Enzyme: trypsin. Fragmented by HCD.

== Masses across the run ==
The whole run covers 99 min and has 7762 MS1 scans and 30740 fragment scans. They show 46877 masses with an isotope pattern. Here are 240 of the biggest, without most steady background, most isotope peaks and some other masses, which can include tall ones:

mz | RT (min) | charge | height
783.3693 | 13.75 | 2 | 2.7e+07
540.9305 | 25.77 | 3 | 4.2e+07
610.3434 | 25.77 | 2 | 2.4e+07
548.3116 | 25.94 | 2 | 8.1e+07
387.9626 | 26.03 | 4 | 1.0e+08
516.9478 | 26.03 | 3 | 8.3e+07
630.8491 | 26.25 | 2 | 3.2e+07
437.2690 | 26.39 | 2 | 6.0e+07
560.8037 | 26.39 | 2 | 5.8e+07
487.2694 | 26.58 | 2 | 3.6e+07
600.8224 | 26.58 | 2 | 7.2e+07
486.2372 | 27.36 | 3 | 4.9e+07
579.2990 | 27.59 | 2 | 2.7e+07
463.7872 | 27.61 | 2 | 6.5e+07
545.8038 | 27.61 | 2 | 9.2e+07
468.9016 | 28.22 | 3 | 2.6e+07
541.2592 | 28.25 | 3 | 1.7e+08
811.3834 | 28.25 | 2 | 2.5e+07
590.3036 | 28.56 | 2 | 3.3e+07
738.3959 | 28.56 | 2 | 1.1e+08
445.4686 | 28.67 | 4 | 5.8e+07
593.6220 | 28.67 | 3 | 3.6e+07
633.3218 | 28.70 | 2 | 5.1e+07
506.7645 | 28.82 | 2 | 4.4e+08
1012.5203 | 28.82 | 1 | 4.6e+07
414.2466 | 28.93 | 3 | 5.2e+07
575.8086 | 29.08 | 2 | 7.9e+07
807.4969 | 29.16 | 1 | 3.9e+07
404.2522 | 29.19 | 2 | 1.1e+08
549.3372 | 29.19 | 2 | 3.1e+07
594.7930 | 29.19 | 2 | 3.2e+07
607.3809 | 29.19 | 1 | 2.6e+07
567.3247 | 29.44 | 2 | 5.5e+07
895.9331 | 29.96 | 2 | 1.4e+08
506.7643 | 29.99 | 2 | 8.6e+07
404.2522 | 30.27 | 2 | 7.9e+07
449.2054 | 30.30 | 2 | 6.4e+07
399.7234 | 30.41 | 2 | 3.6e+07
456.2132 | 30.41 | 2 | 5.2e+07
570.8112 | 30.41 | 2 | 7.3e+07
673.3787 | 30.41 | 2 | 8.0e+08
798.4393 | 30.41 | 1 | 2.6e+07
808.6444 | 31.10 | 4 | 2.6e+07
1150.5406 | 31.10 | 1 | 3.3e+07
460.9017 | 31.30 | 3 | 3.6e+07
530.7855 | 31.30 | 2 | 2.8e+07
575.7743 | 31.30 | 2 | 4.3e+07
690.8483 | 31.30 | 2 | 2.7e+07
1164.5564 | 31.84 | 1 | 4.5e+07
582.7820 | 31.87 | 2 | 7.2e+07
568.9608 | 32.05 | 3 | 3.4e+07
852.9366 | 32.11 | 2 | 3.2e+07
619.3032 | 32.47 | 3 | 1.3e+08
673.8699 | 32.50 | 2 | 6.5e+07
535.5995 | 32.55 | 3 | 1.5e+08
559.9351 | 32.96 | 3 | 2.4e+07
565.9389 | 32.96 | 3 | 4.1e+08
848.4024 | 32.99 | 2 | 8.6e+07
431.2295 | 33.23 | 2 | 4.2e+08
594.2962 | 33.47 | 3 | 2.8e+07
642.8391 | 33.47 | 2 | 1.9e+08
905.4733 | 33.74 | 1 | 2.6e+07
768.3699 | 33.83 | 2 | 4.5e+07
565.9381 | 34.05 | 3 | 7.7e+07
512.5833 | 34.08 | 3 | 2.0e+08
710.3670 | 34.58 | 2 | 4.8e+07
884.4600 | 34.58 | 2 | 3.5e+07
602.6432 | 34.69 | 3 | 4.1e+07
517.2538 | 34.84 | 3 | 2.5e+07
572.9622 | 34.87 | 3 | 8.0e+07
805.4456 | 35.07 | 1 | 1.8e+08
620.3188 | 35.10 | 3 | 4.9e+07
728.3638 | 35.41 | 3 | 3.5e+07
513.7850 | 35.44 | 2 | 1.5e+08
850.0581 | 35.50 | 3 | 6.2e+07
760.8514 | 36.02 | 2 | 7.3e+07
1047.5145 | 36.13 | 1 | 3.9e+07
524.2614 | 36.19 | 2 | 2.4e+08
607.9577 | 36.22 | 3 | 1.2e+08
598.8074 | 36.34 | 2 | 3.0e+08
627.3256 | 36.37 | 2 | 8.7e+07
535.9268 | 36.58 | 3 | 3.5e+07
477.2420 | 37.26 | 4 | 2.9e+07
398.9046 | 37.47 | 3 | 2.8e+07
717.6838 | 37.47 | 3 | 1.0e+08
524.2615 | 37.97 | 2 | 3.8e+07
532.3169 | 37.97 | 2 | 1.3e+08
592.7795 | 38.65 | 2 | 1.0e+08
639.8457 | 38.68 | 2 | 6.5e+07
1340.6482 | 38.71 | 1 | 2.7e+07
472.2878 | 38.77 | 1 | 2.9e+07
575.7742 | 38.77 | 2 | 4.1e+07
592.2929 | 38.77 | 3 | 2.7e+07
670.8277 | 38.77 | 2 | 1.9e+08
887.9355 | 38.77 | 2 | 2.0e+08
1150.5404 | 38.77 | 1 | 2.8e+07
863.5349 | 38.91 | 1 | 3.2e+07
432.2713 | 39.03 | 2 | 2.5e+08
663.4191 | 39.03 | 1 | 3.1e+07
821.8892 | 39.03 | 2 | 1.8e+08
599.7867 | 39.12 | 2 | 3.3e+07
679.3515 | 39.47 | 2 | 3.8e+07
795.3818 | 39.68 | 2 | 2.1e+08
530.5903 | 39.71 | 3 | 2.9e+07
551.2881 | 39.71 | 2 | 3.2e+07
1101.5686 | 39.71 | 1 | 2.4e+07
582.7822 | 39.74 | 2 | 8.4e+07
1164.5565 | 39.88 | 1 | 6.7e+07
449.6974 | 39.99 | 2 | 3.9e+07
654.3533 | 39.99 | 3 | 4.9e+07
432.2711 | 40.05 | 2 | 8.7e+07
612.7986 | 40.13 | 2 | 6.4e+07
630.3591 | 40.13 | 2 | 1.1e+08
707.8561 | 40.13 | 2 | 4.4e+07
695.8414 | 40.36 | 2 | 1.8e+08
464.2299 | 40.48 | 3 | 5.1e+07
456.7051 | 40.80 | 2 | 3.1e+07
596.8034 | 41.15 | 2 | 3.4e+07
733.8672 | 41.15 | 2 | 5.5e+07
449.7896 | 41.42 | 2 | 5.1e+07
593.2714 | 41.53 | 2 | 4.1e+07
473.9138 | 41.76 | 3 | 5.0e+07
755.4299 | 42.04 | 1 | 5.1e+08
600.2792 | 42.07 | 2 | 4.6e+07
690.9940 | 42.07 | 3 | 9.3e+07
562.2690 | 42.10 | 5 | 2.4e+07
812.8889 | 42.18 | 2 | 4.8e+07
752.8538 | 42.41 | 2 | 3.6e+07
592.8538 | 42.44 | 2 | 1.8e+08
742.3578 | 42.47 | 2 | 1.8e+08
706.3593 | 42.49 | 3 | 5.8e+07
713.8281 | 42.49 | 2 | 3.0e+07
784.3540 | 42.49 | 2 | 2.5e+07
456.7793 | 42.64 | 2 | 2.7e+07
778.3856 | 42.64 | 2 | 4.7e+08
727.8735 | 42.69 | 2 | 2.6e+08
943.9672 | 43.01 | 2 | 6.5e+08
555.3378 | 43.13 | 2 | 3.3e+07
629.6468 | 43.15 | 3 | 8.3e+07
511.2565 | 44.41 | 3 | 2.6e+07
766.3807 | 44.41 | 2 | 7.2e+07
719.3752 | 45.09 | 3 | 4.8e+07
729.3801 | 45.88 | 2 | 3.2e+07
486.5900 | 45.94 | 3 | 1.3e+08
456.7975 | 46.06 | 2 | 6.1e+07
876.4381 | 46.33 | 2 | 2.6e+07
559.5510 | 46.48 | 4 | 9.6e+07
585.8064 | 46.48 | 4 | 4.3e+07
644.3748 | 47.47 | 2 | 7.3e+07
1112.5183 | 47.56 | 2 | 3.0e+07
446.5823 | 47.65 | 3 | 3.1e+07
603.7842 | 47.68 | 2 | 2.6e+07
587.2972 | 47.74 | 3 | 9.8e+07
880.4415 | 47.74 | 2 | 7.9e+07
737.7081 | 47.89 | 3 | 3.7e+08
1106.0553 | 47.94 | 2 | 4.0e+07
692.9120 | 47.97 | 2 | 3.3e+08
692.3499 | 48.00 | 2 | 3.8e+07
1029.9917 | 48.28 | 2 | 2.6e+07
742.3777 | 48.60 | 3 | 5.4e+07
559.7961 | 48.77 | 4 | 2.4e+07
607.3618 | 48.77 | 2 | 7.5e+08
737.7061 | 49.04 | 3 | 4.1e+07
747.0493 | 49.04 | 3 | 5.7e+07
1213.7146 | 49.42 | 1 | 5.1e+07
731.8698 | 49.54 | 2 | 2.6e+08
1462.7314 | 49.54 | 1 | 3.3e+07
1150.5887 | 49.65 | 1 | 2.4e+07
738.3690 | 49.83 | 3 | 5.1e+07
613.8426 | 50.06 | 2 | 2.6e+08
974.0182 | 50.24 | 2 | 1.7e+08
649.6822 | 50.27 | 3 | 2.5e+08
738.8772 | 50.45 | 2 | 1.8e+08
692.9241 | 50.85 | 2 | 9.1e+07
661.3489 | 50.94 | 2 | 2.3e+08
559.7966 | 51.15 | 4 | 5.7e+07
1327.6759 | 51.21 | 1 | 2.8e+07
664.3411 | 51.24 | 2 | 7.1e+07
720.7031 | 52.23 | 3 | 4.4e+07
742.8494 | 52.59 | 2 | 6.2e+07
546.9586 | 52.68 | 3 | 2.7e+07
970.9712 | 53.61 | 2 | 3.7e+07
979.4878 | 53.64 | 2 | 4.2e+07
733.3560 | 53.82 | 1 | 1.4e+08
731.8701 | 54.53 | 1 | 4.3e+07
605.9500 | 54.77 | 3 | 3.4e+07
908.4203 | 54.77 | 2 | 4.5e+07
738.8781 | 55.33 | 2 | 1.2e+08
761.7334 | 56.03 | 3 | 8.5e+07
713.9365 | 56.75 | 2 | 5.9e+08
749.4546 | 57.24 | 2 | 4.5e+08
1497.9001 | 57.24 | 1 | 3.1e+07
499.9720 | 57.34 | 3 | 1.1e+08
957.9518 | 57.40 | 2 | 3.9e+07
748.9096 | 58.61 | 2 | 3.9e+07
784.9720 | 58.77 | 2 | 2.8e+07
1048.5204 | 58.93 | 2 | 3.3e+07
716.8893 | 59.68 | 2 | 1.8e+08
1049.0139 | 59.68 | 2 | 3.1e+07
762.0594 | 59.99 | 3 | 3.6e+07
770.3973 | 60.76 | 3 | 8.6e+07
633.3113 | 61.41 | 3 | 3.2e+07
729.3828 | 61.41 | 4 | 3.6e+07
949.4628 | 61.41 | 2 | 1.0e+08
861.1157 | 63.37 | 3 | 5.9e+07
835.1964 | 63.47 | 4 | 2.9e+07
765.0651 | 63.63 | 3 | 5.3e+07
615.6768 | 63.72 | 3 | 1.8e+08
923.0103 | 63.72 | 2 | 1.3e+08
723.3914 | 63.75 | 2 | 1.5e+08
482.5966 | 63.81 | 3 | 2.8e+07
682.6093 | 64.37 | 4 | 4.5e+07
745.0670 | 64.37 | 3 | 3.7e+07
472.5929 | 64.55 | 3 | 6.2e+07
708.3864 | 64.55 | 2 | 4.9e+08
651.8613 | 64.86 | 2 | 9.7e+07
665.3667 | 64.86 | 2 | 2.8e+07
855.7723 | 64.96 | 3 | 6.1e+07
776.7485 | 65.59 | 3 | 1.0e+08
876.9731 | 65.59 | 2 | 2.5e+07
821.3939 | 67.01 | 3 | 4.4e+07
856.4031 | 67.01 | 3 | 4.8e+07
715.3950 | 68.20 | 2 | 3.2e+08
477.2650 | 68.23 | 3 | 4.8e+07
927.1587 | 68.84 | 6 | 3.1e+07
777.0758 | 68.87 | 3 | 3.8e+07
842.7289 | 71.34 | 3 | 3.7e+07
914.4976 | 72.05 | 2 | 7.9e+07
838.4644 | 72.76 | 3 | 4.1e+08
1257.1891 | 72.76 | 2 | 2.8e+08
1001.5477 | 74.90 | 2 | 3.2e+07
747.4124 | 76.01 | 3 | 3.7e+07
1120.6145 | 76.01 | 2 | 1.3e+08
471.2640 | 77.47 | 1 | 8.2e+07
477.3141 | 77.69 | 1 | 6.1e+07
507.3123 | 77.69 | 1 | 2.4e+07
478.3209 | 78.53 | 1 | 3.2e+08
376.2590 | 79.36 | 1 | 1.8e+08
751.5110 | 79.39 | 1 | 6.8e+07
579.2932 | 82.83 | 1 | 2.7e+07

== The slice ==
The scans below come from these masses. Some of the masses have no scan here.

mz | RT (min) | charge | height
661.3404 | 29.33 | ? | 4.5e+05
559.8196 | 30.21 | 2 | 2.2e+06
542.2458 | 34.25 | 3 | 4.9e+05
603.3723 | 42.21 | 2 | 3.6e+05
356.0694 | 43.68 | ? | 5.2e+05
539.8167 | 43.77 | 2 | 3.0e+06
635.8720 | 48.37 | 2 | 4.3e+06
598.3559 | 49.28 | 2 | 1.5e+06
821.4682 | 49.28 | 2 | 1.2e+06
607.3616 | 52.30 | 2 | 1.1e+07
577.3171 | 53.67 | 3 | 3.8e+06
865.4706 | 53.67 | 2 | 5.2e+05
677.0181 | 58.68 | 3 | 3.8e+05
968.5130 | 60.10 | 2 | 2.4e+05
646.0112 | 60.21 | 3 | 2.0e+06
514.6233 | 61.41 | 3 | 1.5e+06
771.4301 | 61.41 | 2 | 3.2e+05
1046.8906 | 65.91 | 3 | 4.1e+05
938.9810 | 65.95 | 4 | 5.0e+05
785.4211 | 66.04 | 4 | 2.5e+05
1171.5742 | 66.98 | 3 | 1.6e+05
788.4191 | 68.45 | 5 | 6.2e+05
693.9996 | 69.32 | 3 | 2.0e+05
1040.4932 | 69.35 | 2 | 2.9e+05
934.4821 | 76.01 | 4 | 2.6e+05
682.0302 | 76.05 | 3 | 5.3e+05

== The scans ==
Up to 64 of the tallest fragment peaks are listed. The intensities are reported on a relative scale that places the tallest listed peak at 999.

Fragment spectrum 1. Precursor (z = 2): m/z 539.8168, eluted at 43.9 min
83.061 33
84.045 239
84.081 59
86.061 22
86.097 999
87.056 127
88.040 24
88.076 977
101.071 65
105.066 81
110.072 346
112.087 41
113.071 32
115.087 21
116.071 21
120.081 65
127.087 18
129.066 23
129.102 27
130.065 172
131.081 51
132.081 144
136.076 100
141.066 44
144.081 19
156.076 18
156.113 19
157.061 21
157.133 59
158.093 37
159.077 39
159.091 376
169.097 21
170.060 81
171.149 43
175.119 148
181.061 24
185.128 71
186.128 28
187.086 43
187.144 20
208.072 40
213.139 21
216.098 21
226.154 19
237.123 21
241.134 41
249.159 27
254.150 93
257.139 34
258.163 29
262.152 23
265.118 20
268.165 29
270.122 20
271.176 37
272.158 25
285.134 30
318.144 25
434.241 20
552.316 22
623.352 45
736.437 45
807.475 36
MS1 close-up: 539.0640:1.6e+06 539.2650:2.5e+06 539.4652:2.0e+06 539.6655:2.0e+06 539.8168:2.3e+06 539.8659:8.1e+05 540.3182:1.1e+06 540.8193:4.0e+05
Assignments: 86.097 = immonium L/I; 175.119 = y1; 136.076 = immonium Y; 254.150 = b3-H2O; 131.081 = a2; 736.437 = y6; 623.352 = y5; 141.066 = b2-H2O; 112.087 = immonium R-NH3; 159.077 = b2; 158.093 = y1-NH3; 271.176 = y2-NH3; 807.475 = y7; 272.158 = b3; 552.316 = y4; 434.241 = y3-NH3
Peptide call: GTIALATYLR
Assignment confidence: 0.99
Next best: none close

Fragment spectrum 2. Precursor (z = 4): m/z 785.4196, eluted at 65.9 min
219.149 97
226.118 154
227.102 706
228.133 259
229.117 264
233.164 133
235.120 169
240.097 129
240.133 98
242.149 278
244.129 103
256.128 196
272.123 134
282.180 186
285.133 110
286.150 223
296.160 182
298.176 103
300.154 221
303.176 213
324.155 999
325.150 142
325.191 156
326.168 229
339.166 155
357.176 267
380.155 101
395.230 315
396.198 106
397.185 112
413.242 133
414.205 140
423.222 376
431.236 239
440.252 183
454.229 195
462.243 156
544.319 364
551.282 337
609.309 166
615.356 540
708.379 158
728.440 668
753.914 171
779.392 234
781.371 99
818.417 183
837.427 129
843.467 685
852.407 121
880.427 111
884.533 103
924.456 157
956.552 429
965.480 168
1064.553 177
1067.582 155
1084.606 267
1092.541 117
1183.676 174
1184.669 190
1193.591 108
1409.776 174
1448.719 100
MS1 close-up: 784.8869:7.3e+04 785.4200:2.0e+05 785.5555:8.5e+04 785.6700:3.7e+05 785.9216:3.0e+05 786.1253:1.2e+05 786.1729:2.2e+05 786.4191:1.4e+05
Assignments: 324.155 = internal PPE; 227.102 = internal PE; 843.467 = y7; 728.440 = y6; 615.356 = y5; 956.552 = y8; 423.222 = internal PPEV; 544.319 = y4; 551.282 = internal PPEVQ; 242.149 = b3; 1084.606 = y9; 357.176 = b4; 229.117 = internal VE; 228.133 = internal NL; 431.236 = y3; 326.168 = internal PEV; 286.150 = y2-NH3; 300.154 = internal DIA; 303.176 = y2; 256.128 = internal SPA; 454.229 = b5; 1184.669 = y10 M+1; 282.180 = internal PAL; 818.417 = b8; 1064.553 = b10; 1409.776 = y12; 1183.676 = y10; 753.914 = y13^2; 965.480 = b9; 609.309 = internal PNLHF; 708.379 = internal PNLHFV; 462.243 = internal PNLH; 1067.582 = y9-NH3; 339.166 = b4-H2O; 414.205 = y3-NH3; 413.242 = internal IDIA; 285.133 = internal HF; 1193.591 = b11; 1448.719 = b14
Peptide call: LAGDPNLHFVESPALAPPEVQIDIALQQR
Assignment confidence: 0.50
Next best: LAGDPNLHFVESPALAPPEVQIDLALQQR, probability 0.50

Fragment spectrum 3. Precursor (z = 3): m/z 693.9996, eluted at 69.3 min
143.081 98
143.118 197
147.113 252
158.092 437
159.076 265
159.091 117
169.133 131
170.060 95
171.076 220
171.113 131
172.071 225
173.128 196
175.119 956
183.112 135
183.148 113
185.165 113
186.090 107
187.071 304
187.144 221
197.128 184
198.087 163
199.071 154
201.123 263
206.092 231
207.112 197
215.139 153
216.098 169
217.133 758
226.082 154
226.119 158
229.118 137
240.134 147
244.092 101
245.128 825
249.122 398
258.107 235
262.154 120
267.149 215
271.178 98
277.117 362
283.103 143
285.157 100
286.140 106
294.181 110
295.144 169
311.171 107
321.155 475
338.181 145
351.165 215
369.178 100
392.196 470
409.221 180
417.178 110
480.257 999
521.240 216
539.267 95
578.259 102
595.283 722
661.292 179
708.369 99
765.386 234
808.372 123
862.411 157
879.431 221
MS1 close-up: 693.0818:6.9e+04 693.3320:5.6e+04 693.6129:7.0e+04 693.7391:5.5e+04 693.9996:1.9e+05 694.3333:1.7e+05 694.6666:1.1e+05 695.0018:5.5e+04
Assignments: 480.257 = y4; 175.119 = y1; 245.128 = b2; 217.133 = a2; 595.283 = y5; 321.155 = y2-NH3; 392.196 = b3; 158.092 = y1-NH3; 249.122 = internal FE-CO; 277.117 = internal FE; 187.071 = internal EG; 159.076 = internal GT; 201.123 = internal TV; 258.107 = internal DAA; 765.386 = y7; 172.071 = internal NG; 879.431 = y8; 521.240 = internal PFFE; 267.149 = internal FF-CO; 143.118 = internal GI-CO; 173.128 = internal TV-CO; 409.221 = y3; 295.144 = internal FF; 216.098 = internal EN-CO; 862.411 = y8-NH3; 226.082 = internal EN-H2O; 338.181 = y2; 229.118 = internal ID; 183.112 = internal TV-H2O; 171.113 = internal GI; 808.372 = b7-H2O; 286.140 = internal GID; 578.259 = y5-NH3; 244.092 = internal EN; 285.157 = internal NGI; 708.369 = y6; 143.081 = internal AA; 539.267 = b4
Peptide call: FPFFEGTVFENGIDAAYR
Assignment confidence: 0.99
Next best: none close

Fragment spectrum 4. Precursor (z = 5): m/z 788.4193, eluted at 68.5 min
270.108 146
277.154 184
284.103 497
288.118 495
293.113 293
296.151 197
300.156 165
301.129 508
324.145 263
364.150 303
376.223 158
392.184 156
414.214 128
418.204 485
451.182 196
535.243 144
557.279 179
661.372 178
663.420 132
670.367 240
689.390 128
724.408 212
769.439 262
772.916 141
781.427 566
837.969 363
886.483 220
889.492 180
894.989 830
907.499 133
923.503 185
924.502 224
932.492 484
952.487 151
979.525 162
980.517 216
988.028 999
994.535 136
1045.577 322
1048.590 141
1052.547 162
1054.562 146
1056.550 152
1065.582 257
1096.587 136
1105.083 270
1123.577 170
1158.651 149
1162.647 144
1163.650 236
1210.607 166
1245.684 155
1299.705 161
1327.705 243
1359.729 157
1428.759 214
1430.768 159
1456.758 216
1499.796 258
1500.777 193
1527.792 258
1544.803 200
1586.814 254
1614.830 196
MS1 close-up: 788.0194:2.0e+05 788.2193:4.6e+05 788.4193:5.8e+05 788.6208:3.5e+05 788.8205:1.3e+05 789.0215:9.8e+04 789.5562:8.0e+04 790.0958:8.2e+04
Assignments: 988.028 = y17^2; 894.989 = y16^2; 781.427 = y14^2; 301.129 = internal WN; 288.118 = internal SAE; 418.204 = y4; 932.492 = y8-NH3; 837.969 = y15^2; 1045.577 = y9-NH3; 364.150 = internal AEY; 293.113 = internal EY; 1105.083 = y19^2; 324.145 = internal HW; 769.439 = y7-NH3; 670.367 = y6-NH3; 886.483 = y16-NH3^2; 724.408 = y13^2; 1544.803 = y14-NH3; 296.151 = internal HW-CO; 451.182 = internal SAEY; 277.154 = internal LY; 889.492 = b8; 557.279 = y5-NH3; 979.525 = y17-NH3^2; 1430.768 = y13-NH3; 376.223 = internal YVL; 1359.729 = y12-NH3; 392.184 = internal EYV; 1245.684 = y11-NH3; 1056.550 = y18^2; 1158.651 = y10-NH3; 270.108 = internal SAE-H2O; 535.243 = internal PHWN; 772.916 = y14-NH3^2; 1096.587 = y19-NH3^2; 414.214 = internal WNI
Peptide call: LSAEYVLLYRN[Deamidated]GIYAPHWNINANSLLYVIRGEGR picked at isotope +2
Assignment confidence: 0.85
Next best: none close

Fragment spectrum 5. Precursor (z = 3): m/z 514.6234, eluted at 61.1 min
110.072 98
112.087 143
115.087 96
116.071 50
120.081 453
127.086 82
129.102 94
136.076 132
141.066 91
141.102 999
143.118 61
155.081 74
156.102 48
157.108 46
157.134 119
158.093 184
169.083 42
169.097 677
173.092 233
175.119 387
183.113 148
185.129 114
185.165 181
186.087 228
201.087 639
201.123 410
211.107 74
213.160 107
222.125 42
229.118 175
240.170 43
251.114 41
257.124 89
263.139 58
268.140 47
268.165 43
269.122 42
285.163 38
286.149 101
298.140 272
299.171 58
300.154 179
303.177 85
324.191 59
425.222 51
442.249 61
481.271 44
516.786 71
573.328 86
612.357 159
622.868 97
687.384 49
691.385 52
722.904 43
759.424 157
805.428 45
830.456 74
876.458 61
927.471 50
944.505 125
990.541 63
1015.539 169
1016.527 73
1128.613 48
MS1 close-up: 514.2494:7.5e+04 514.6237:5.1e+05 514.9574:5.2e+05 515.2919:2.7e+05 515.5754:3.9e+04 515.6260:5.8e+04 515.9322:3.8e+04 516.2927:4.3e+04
Assignments: 141.102 = a2; 169.097 = b2; 201.087 = internal AE; 120.081 = immonium F; 201.123 = internal EV-CO; 175.119 = y1; 298.140 = b3; 173.092 = internal AE-CO; 186.087 = internal AN; 158.093 = y1-NH3; 185.165 = internal VL-CO; 300.154 = internal AEV; 229.118 = internal EV; 1015.539 = y9-NH3; 612.357 = y5-NH3; 759.424 = y6-NH3; 112.087 = immonium R-NH3; 944.505 = y8-NH3; 157.134 = internal LA-CO; 185.129 = internal LA; 213.160 = internal VL; 286.149 = y2-NH3; 622.868 = y11^2; 257.124 = internal ANA; 573.328 = y10^2; 303.177 = y2; 211.107 = internal EV-H2O; 830.456 = y7-NH3; 516.786 = y9^2; 442.249 = y3-NH3; 299.171 = internal LAN; 687.384 = y12^2; 157.108 = y1-H2O; 481.271 = y8^2; 722.904 = y13^2
Peptide call: PAEVLANAFGLRQR
Assignment confidence: 0.99
Next best: none close

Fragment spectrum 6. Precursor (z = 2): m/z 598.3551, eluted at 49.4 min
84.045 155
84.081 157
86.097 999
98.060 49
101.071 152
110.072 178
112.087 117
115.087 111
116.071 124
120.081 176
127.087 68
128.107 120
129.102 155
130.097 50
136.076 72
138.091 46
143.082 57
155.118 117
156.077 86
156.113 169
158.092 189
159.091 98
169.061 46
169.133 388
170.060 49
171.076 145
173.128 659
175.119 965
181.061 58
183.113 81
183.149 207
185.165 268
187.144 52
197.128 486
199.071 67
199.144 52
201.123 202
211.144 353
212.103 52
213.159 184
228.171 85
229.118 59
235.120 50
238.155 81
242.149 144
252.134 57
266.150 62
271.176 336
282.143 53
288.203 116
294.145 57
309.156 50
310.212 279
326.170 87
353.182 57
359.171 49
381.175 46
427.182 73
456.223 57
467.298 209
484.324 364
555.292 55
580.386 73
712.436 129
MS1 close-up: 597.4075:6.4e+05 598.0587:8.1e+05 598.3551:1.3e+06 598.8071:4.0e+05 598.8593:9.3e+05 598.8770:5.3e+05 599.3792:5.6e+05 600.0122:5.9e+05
Assignments: 86.097 = immonium L/I; 175.119 = y1; 173.128 = a2; 197.128 = internal PV; 169.133 = internal PV-CO; 484.324 = y4; 211.144 = internal LP; 271.176 = y2-NH3; 310.212 = internal LPV; 185.165 = internal VL-CO; 467.298 = y4-NH3; 183.149 = internal LP-CO; 201.123 = b2; 158.092 = y1-NH3; 213.159 = internal VL; 171.076 = internal T[Dehydrated]S; 712.436 = y6; 112.087 = immonium R-NH3; 288.203 = y2; 326.170 = internal DLP; 183.113 = b2-H2O; 580.386 = y5-NH3; 266.150 = b3-H2O; 229.118 = internal LD; 143.082 = internal T[Dehydrated]S-CO; 353.182 = b4-H2O
Peptide call: TVT[Dehydrated]SLDLPVLR
Assignment confidence: 0.80
Next best: T[Dehydrated]VTSLDLPVLR, probability 0.05

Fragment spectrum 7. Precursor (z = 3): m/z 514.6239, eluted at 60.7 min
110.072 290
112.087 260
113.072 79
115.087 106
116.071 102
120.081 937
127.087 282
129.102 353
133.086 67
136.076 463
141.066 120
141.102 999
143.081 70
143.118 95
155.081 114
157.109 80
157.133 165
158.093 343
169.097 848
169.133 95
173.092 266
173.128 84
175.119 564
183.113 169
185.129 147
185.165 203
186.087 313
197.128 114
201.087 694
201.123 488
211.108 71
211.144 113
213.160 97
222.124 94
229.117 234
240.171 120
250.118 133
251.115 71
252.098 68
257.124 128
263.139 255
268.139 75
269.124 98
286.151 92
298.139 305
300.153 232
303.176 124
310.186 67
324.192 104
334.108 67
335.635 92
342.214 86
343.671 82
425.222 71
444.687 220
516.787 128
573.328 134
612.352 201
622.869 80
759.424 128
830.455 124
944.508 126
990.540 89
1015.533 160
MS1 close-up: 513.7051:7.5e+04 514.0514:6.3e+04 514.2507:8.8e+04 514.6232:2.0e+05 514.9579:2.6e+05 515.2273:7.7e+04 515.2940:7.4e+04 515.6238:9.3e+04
The same precursor as scan 5 and at about the same time. Recurring here: that scan's b2, b3, y1, y2, y9^2, y10^2 and y11^2.
Assignments: 141.102 = a2; 120.081 = immonium F; 169.097 = b2; 201.087 = internal AE; 175.119 = y1; 201.123 = internal EV-CO; 158.093 = y1-NH3; 186.087 = internal AN; 298.139 = b3; 173.092 = internal AE-CO; 112.087 = immonium R-NH3; 229.117 = internal EV; 300.153 = internal AEV; 185.165 = internal VL-CO; 612.352 = y5-NH3; 157.133 = internal LA-CO; 1015.533 = y9-NH3; 185.129 = internal LA; 573.328 = y10^2; 516.787 = y9^2; 257.124 = internal ANA; 759.424 = y6-NH3; 944.508 = y8-NH3; 303.176 = y2; 830.455 = y7-NH3; 213.160 = internal VL; 286.151 = y2-NH3; 622.869 = y11^2; 157.109 = y1-H2O; 211.108 = internal EV-H2O
Peptide call: PAEVLANAFGLRQR
Assignment confidence: 0.90
Next best: none close

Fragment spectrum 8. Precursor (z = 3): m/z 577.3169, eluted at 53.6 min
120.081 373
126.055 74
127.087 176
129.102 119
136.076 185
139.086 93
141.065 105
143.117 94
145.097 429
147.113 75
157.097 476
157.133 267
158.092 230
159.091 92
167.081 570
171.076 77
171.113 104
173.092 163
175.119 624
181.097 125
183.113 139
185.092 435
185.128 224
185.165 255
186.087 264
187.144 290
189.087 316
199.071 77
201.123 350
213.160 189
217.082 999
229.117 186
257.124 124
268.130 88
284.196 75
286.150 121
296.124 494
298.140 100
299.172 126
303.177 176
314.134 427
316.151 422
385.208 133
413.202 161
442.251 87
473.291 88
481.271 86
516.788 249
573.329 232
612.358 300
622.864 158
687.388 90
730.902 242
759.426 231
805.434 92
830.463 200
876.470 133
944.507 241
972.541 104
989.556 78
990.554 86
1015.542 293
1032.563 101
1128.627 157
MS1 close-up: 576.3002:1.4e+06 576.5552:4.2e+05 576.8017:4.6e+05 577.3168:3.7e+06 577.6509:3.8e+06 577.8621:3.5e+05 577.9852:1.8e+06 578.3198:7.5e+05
Assignments: 175.119 = y1; 296.124 = internal PSE-H2O; 145.097 = a2; 314.134 = internal PSE; 316.151 = internal SEV; 120.081 = immonium F; 612.358 = y5-NH3; 1015.542 = y9-NH3; 516.788 = y9^2; 730.902 = y13^2; 944.507 = y8-NH3; 573.329 = y10^2; 759.426 = y6-NH3; 158.092 = y1-NH3; 830.463 = y7-NH3; 303.177 = y2; 173.092 = b2; 413.202 = internal PSEV; 622.864 = y11^2; 1128.627 = y10-NH3; 299.172 = internal LAN; 257.124 = internal ANA; 286.150 = y2-NH3; 1032.563 = y9; 298.140 = internal SEV-H2O; 687.388 = y12^2; 442.251 = y3-NH3; 481.271 = y8^2; 284.196 = internal VLA
Peptide call: ATPSEVLANAFGLRQR
Assignment confidence: 0.99
Next best: none close

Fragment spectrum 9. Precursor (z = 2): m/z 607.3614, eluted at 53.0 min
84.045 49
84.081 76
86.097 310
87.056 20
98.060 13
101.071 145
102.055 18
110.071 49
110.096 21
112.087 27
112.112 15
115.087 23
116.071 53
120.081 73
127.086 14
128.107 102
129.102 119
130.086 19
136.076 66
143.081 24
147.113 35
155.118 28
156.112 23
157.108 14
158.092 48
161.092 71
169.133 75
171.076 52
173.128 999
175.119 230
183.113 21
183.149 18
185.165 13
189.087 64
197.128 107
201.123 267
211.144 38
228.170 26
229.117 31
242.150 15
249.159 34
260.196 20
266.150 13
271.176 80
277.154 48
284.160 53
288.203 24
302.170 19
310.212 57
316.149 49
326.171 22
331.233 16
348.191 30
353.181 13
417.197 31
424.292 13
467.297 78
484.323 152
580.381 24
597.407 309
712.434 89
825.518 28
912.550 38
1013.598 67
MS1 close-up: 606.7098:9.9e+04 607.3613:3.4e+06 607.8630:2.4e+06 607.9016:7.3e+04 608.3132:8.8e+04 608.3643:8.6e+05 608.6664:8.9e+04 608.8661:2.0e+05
Assignments: 173.128 = a2; 86.097 = immonium L/I; 597.407 = y5; 201.123 = b2; 175.119 = y1; 484.323 = y4; 197.128 = internal PV; 712.434 = y6; 271.176 = y2-NH3; 467.297 = y4-NH3; 169.133 = internal PV-CO; 161.092 = internal TS-CO; 1013.598 = y9; 189.087 = internal TS; 310.212 = internal LPV; 284.160 = b3-H2O; 171.076 = internal TS-H2O; 316.149 = internal SLD; 158.092 = y1-NH3; 211.144 = internal LP; 912.550 = y8; 417.197 = internal TSLD; 229.117 = internal LD; 825.518 = y7; 112.087 = immonium R-NH3; 288.203 = y2; 580.381 = y5-NH3; 326.171 = internal DLP; 183.113 = b2-H2O; 302.170 = b3; 183.149 = internal LP-CO; 157.108 = y1-H2O
Peptide call: TVTSLDLPVLR
Assignment confidence: 0.99
Next best: none close

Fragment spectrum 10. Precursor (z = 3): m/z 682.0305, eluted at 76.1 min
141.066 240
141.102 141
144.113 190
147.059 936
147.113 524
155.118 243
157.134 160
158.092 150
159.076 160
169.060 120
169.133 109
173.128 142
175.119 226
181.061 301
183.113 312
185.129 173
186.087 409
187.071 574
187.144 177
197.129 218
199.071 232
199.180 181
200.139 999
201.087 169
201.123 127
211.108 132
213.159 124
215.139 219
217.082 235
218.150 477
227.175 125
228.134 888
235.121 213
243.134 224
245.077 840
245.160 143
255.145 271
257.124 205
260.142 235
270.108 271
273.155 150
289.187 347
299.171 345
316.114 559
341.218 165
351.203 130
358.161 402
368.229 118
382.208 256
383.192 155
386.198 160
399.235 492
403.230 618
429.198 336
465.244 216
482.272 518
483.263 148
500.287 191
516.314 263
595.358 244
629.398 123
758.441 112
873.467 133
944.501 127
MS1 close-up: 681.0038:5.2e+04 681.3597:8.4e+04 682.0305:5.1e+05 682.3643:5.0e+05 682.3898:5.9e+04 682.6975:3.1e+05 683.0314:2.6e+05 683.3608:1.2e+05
Assignments: 200.139 = a2; 228.134 = b2; 403.230 = y4; 316.114 = internal ADE; 147.113 = y1; 218.150 = y2; 358.161 = internal DEL; 289.187 = y3; 299.171 = internal INA; 429.198 = internal LADE; 516.314 = y5; 257.124 = internal NAA; 341.218 = internal LIN; 873.467 = y8; 211.108 = b2-NH3; 201.123 = y2-NH3; 944.501 = y9; 629.398 = y6; 758.441 = y7
Peptide call: NIK[Carbamidomethyl]TIAEC[Carbamidomethyl]LADELINAAK
Assignment confidence: 0.55
Next best: NIKTIAE[Carbamidomethyl]C[Carbamidomethyl]LADELINAAK, probability 0.15

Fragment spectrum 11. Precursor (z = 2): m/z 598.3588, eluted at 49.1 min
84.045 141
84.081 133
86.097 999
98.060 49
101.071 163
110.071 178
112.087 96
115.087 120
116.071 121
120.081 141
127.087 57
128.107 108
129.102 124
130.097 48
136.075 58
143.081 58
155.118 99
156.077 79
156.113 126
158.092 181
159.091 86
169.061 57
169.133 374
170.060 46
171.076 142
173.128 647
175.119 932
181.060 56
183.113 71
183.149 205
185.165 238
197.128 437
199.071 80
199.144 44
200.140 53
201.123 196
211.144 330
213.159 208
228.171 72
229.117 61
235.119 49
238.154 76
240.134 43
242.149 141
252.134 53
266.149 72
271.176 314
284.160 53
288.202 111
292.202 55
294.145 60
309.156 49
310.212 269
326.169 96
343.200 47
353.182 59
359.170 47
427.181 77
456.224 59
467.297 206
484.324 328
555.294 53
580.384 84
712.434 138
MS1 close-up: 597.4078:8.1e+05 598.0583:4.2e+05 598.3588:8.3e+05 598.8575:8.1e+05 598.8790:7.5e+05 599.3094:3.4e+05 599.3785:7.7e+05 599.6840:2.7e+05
Against scan 9, this peptide measures about 18.01 Da lighter. Shared peaks include scan 9's b2, y1, y2, y4 and y6. Moved by the same mass: that scan's b3 to 284.160.
Assignments: 86.097 = immonium L/I; 175.119 = y1; 173.128 = a2; 197.128 = internal PV; 169.133 = internal PV-CO; 211.144 = internal LP; 484.324 = y4; 271.176 = y2-NH3; 310.212 = internal LPV; 185.165 = internal VL-CO; 213.159 = internal VL; 467.297 = y4-NH3; 183.149 = internal LP-CO; 201.123 = b2; 158.092 = y1-NH3; 171.076 = internal T[Dehydrated]S; 712.434 = y6; 288.202 = y2; 112.087 = immonium R-NH3; 326.169 = internal DLP; 580.384 = y5-NH3; 266.149 = b3-H2O; 183.113 = b2-H2O; 229.117 = internal LD; 353.182 = b4-H2O; 143.081 = internal T[Dehydrated]S-CO; 284.160 = b3
Peptide call: TVT[Dehydrated]SLDLPVLR
Assignment confidence: 0.80
Next best: T[Dehydrated]VTSLDLPVLR, probability 0.05

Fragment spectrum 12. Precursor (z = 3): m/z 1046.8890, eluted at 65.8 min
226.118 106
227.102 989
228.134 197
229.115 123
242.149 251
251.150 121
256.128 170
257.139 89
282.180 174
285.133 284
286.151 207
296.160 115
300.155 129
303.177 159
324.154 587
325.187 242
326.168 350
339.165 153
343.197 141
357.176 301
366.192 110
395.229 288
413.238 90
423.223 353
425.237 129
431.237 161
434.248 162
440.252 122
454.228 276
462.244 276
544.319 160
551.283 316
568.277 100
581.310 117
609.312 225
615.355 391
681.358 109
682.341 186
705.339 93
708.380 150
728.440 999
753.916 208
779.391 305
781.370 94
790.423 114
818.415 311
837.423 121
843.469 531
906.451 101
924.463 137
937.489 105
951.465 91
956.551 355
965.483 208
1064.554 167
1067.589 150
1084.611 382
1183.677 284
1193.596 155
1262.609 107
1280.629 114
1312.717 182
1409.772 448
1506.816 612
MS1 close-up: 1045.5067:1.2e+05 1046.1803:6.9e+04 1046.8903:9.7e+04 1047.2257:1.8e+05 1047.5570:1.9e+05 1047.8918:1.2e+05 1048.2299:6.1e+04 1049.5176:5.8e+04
Assignments: 728.440 = y6; 227.102 = internal PE; 1506.816 = y13; 324.154 = internal PPE; 843.469 = y7; 1409.772 = y12; 615.355 = y5; 1084.611 = y9; 956.551 = y8; 423.223 = internal PPEV; 326.168 = internal PEV; 551.283 = internal PPEVQ; 818.415 = b8; 357.176 = b4; 285.133 = internal HF; 1183.677 = y10; 454.228 = b5; 462.244 = internal PNLH; 242.149 = b3; 325.187 = internal PNL; 609.312 = internal PNLHF; 753.916 = y13^2; 965.483 = b9; 286.151 = y2-NH3; 228.134 = internal NL; 682.341 = internal PEVQID; 1312.717 = y11; 282.180 = internal PAL; 256.128 = internal SPA; 1064.554 = b10; 431.237 = y3; 544.319 = y4; 303.177 = y2; 1193.596 = b11; 339.165 = b4-H2O; 1067.589 = y9-NH3; 708.380 = internal PNLHFV; 300.155 = internal DIA; 251.150 = internal LH; 1280.629 = b12; 790.423 = a8; 681.358 = b7; 1262.609 = b12-H2O; 937.489 = a9; 568.277 = b6; 413.238 = internal IDIA; 257.139 = internal HF-CO
Peptide call: LAGDPNLHFVESPALAPPEVQIDIALQQR
Assignment confidence: 0.50
Next best: LAGDPNLHFVESPALAPPEVQIDLALQQR, probability 0.50

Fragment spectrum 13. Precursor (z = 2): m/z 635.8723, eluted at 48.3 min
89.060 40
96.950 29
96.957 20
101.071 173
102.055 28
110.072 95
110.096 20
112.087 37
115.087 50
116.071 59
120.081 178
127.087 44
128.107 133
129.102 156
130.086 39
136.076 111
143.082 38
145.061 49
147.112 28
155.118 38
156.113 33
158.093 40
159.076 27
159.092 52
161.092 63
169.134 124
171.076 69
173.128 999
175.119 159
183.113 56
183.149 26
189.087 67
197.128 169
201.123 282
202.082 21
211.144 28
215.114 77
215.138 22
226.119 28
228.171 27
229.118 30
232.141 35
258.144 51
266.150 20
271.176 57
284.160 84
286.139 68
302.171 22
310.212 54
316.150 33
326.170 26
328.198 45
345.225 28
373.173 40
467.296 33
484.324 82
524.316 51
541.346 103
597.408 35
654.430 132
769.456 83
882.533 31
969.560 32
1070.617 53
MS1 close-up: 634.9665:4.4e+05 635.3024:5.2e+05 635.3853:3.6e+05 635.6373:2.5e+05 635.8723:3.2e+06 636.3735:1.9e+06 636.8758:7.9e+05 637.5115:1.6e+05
Assignments: no assignments
Peptide call: unassigned

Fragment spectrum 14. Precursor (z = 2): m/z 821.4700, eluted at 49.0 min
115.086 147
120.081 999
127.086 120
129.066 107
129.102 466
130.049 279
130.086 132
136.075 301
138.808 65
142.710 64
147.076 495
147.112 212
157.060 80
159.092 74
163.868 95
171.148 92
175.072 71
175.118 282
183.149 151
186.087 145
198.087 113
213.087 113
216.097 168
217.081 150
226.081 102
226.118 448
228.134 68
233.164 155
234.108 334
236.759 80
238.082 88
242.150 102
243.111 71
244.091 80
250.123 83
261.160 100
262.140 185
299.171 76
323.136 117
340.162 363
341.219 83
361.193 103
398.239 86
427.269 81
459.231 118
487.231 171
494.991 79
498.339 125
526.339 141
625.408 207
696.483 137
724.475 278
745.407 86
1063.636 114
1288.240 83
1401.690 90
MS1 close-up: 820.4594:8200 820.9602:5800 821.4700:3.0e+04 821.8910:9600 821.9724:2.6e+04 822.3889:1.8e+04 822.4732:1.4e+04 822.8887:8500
Assignments: 120.081 = immonium F; 147.076 = y1; 340.162 = internal PQN; 234.108 = y2; 130.049 = y1-NH3; 724.475 = b7; 625.408 = b6; 487.231 = internal PQNF; 216.097 = y2-H2O; 217.081 = y2-NH3; 526.339 = b5; 696.483 = a7; 498.339 = a5; 1063.636 = b10; 129.066 = y1-H2O; 398.239 = internal GQLV; 341.219 = internal QLV; 427.269 = b4; 299.171 = internal GQL
Peptide call: KGQLVVVPQNFVVSQ
Assignment confidence: 0.99
Next best: none close

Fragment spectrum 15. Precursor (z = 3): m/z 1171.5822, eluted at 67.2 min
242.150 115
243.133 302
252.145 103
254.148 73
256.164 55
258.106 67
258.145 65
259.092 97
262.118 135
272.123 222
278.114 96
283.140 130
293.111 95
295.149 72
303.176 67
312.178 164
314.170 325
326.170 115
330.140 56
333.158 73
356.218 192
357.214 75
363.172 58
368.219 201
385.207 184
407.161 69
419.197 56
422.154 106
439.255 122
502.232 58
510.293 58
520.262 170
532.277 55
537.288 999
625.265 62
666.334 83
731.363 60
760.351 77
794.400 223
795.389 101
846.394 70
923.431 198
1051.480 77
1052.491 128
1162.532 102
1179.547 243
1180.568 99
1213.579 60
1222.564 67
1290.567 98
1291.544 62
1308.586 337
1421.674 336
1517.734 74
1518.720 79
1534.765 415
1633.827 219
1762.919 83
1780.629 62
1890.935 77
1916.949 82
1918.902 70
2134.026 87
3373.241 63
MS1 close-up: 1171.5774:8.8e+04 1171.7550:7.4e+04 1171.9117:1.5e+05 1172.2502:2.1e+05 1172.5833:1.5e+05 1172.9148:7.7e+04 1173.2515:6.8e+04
Assignments: 537.288 = y4; 1534.765 = y12; 1308.586 = y10; 1421.674 = y11; 314.170 = internal LEA; 243.133 = internal LE; 1179.547 = y9; 794.400 = y6; 272.123 = internal EAA; 1633.827 = y13; 923.431 = y7; 356.218 = internal ILE; 385.207 = internal LEAA; 520.262 = y4-NH3; 312.178 = y2; 262.118 = internal FN; 422.154 = internal YEE; 1162.532 = y9-NH3; 1290.567 = y10-H2O; 259.092 = internal EE; 278.114 = internal NY; 293.111 = internal YE; 666.334 = y5; 1051.480 = y8; 1890.935 = y15; 357.214 = internal EKV; 1517.734 = y12-NH3; 333.158 = internal AFN; 295.149 = y2-NH3; 258.106 = internal EQ; 258.145 = internal EK; 1291.544 = y10-NH3; 330.140 = internal NTN
Peptide call: NILEAAFNTNYEEIEKVLLEQQEQEPQHR
Assignment confidence: 0.90
Next best: none close

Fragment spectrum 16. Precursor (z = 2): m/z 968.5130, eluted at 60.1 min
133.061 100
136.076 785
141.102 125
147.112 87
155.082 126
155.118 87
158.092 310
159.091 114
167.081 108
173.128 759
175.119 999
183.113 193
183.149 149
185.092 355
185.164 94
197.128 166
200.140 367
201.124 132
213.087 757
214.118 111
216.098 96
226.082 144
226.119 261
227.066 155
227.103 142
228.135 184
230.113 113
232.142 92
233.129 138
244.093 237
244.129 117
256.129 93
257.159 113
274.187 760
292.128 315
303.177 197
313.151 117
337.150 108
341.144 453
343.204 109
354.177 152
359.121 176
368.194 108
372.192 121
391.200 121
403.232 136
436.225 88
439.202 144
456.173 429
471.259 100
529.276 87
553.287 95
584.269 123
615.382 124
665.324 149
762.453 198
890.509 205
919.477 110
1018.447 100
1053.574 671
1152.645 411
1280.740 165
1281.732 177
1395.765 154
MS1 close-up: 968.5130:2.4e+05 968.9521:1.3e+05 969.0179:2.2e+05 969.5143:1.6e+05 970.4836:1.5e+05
Assignments: 175.119 = y1; 136.076 = immonium Y; 274.187 = y2; 173.128 = a2; 213.087 = internal PD; 1053.574 = y8; 341.144 = internal PDQ; 456.173 = internal PDQD; 1152.645 = y9; 185.092 = internal PD-CO; 292.128 = internal YQ; 158.092 = y1-NH3; 244.093 = internal DQ; 890.509 = y7; 762.453 = y6; 183.113 = b2-H2O; 359.121 = internal DQD; 1280.740 = y10; 1395.765 = y11; 439.202 = internal YQF; 403.232 = y3; 201.124 = b2; 615.382 = y5; 584.269 = internal PDQDK; 391.200 = internal VYQ; 244.129 = internal DK; 257.159 = y2-NH3; 471.259 = internal QDKV; 216.098 = internal DQ-CO
Peptide call: SIPDQDKVYQFIVEVR
Assignment confidence: 0.99
Next best: none close

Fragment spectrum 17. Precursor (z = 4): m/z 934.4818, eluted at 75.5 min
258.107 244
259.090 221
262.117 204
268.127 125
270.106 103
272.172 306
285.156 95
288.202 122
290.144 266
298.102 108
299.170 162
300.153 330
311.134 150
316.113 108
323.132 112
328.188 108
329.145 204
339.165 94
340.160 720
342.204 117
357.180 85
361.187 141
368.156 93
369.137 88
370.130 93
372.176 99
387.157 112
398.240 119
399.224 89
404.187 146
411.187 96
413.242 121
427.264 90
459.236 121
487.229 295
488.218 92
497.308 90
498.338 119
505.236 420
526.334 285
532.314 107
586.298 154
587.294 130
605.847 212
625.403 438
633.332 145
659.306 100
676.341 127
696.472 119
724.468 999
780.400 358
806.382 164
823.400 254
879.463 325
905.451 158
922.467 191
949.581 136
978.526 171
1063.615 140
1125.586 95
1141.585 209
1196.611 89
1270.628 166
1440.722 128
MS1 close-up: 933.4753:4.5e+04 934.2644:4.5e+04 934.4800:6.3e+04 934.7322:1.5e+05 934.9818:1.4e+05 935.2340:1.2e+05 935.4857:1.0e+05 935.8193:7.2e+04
Assignments: no assignments
Peptide call: unknown

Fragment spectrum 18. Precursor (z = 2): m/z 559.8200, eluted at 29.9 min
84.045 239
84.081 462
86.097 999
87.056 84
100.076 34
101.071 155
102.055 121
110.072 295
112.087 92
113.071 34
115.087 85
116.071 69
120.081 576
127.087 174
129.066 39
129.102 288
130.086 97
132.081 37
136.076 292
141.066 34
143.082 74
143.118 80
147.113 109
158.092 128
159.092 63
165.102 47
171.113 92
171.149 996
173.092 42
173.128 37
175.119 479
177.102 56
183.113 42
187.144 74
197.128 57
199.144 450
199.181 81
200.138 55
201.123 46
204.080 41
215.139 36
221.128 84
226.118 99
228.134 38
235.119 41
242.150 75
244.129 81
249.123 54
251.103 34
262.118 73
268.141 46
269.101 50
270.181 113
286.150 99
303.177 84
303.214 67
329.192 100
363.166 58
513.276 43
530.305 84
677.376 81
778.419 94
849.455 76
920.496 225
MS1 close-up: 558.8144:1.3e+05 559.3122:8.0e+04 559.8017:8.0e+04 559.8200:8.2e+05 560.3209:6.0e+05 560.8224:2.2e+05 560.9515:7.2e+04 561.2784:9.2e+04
Assignments: 86.097 = immonium L/I; 171.149 = a2; 120.081 = immonium F; 175.119 = y1; 199.144 = b2; 84.045 = immonium Q-NH3; 920.496 = y8; 101.071 = immonium Q; 158.092 = y1-NH3; 270.181 = b3; 226.118 = internal AAT-H2O; 286.150 = y2-NH3; 778.419 = y6; 171.113 = internal VA; 112.087 = immonium R-NH3; 115.087 = internal AA-CO; 530.305 = y4; 87.056 = immonium N; 303.177 = y2; 221.128 = internal TF-CO; 244.129 = internal AAT; 677.376 = y5; 143.118 = internal VA-CO; 849.455 = y7; 242.150 = internal LQ; 143.082 = internal AA; 262.118 = internal FN; 363.166 = internal TFN; 200.138 = internal NL-CO; 249.123 = internal TF; 513.276 = y4-NH3; 173.092 = internal AT; 228.134 = internal NL
Peptide call: VVAATFNLQR
Assignment confidence: 0.99
Next best: none close

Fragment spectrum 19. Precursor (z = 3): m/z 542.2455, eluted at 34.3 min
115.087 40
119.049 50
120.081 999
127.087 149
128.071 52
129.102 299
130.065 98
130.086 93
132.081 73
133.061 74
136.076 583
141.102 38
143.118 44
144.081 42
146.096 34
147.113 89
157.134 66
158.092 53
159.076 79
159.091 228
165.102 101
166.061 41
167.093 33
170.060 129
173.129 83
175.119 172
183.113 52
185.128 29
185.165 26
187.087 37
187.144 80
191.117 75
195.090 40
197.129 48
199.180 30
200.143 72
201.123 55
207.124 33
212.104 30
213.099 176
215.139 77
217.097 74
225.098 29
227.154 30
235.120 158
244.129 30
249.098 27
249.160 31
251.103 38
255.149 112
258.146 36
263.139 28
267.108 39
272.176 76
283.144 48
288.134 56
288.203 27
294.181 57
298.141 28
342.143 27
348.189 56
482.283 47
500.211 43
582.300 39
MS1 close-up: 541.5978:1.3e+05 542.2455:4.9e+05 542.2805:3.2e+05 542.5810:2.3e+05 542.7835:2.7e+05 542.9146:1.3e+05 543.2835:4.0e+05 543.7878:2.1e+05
Assignments: no assignments
Peptide call: no peptide assigned

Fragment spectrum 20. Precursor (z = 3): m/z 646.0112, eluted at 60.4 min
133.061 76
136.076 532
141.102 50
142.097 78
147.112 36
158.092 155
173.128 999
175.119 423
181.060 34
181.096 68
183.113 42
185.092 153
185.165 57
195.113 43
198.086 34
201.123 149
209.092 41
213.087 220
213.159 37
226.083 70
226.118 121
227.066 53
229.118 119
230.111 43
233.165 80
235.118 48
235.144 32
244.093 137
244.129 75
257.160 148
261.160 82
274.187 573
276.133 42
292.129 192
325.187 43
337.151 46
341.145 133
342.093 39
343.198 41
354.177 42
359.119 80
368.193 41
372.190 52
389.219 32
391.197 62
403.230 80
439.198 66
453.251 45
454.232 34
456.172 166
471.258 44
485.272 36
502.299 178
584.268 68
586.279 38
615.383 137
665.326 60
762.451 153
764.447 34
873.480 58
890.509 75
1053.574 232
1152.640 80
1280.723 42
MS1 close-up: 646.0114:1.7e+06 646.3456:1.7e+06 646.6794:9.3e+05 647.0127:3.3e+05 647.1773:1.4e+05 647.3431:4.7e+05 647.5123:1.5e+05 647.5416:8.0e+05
The same neutral mass as scan 16, in a different charge state and at about the same time. Recurring here: scan 16's y1, y2, y3, y5, y6, y7, y8 and y9.
Assignments: 173.128 = a2; 274.187 = y2; 136.076 = immonium Y; 175.119 = y1; 1053.574 = y8; 213.087 = internal PD; 292.129 = internal YQ; 502.299 = y4; 456.172 = internal PDQD; 158.092 = y1-NH3; 185.092 = internal PD-CO; 762.451 = y6; 201.123 = b2; 257.160 = y2-NH3; 615.383 = y5; 244.093 = internal DQ; 341.145 = internal PDQ; 229.118 = internal VE; 261.160 = internal FI; 1152.640 = y9; 403.230 = y3; 233.165 = internal FI-CO; 359.119 = internal DQD; 890.509 = y7; 244.129 = internal DK; 584.268 = internal PDQDK; 439.198 = internal YQF; 391.197 = internal VYQ; 873.480 = y7-NH3; 185.165 = internal IV-CO; 372.190 = internal QDK; 471.258 = internal QDKV; 276.133 = internal QF; 183.113 = b2-H2O; 343.198 = internal DKV; 213.159 = internal IV; 485.272 = y4-NH3; 454.232 = internal IPDQ; 389.219 = internal QFI
Peptide call: SIPDQDKVYQFIVEVR
Assignment confidence: 0.99
Next best: none close

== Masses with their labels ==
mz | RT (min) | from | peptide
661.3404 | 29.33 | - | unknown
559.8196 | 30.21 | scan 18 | VVAATFNLQR
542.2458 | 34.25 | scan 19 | unknown
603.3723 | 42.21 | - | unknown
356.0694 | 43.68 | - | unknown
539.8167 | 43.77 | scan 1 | GTIALATYLR
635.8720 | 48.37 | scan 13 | unknown
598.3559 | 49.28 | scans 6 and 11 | TVT[Dehydrated]SLDLPVLR (site uncertain)
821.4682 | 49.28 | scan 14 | KGQLVVVPQNFVVSQ
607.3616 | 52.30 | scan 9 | TVTSLDLPVLR
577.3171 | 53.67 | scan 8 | ATPSEVLANAFGLRQR
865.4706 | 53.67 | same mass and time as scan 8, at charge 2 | ATPSEVLANAFGLRQR
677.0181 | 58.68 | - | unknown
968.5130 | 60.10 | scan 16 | SIPDQDKVYQFIVEVR
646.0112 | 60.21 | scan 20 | SIPDQDKVYQFIVEVR
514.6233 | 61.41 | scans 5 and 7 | PAEVLANAFGLRQR
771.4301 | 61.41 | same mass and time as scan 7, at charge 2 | PAEVLANAFGLRQR
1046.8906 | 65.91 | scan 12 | LAGDPNLHFVESPALAPPEVQIDIALQQR (I or L uncertain)
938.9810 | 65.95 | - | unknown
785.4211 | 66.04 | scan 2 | LAGDPNLHFVESPALAPPEVQIDIALQQR (I or L uncertain)
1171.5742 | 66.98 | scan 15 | NILEAAFNTNYEEIEKVLLEQQEQEPQHR
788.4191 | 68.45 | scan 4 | LSAEYVLLYRN[Deamidated]GIYAPHWNINANSLLYVIRGEGR picked at isotope +2
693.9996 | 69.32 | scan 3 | FPFFEGTVFENGIDAAYR
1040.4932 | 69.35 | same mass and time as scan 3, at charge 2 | FPFFEGTVFENGIDAAYR
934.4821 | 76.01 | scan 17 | unknown
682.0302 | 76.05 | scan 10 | NIK[Carbamidomethyl]TIAEC[Carbamidomethyl]LADELINAAK (uncertain)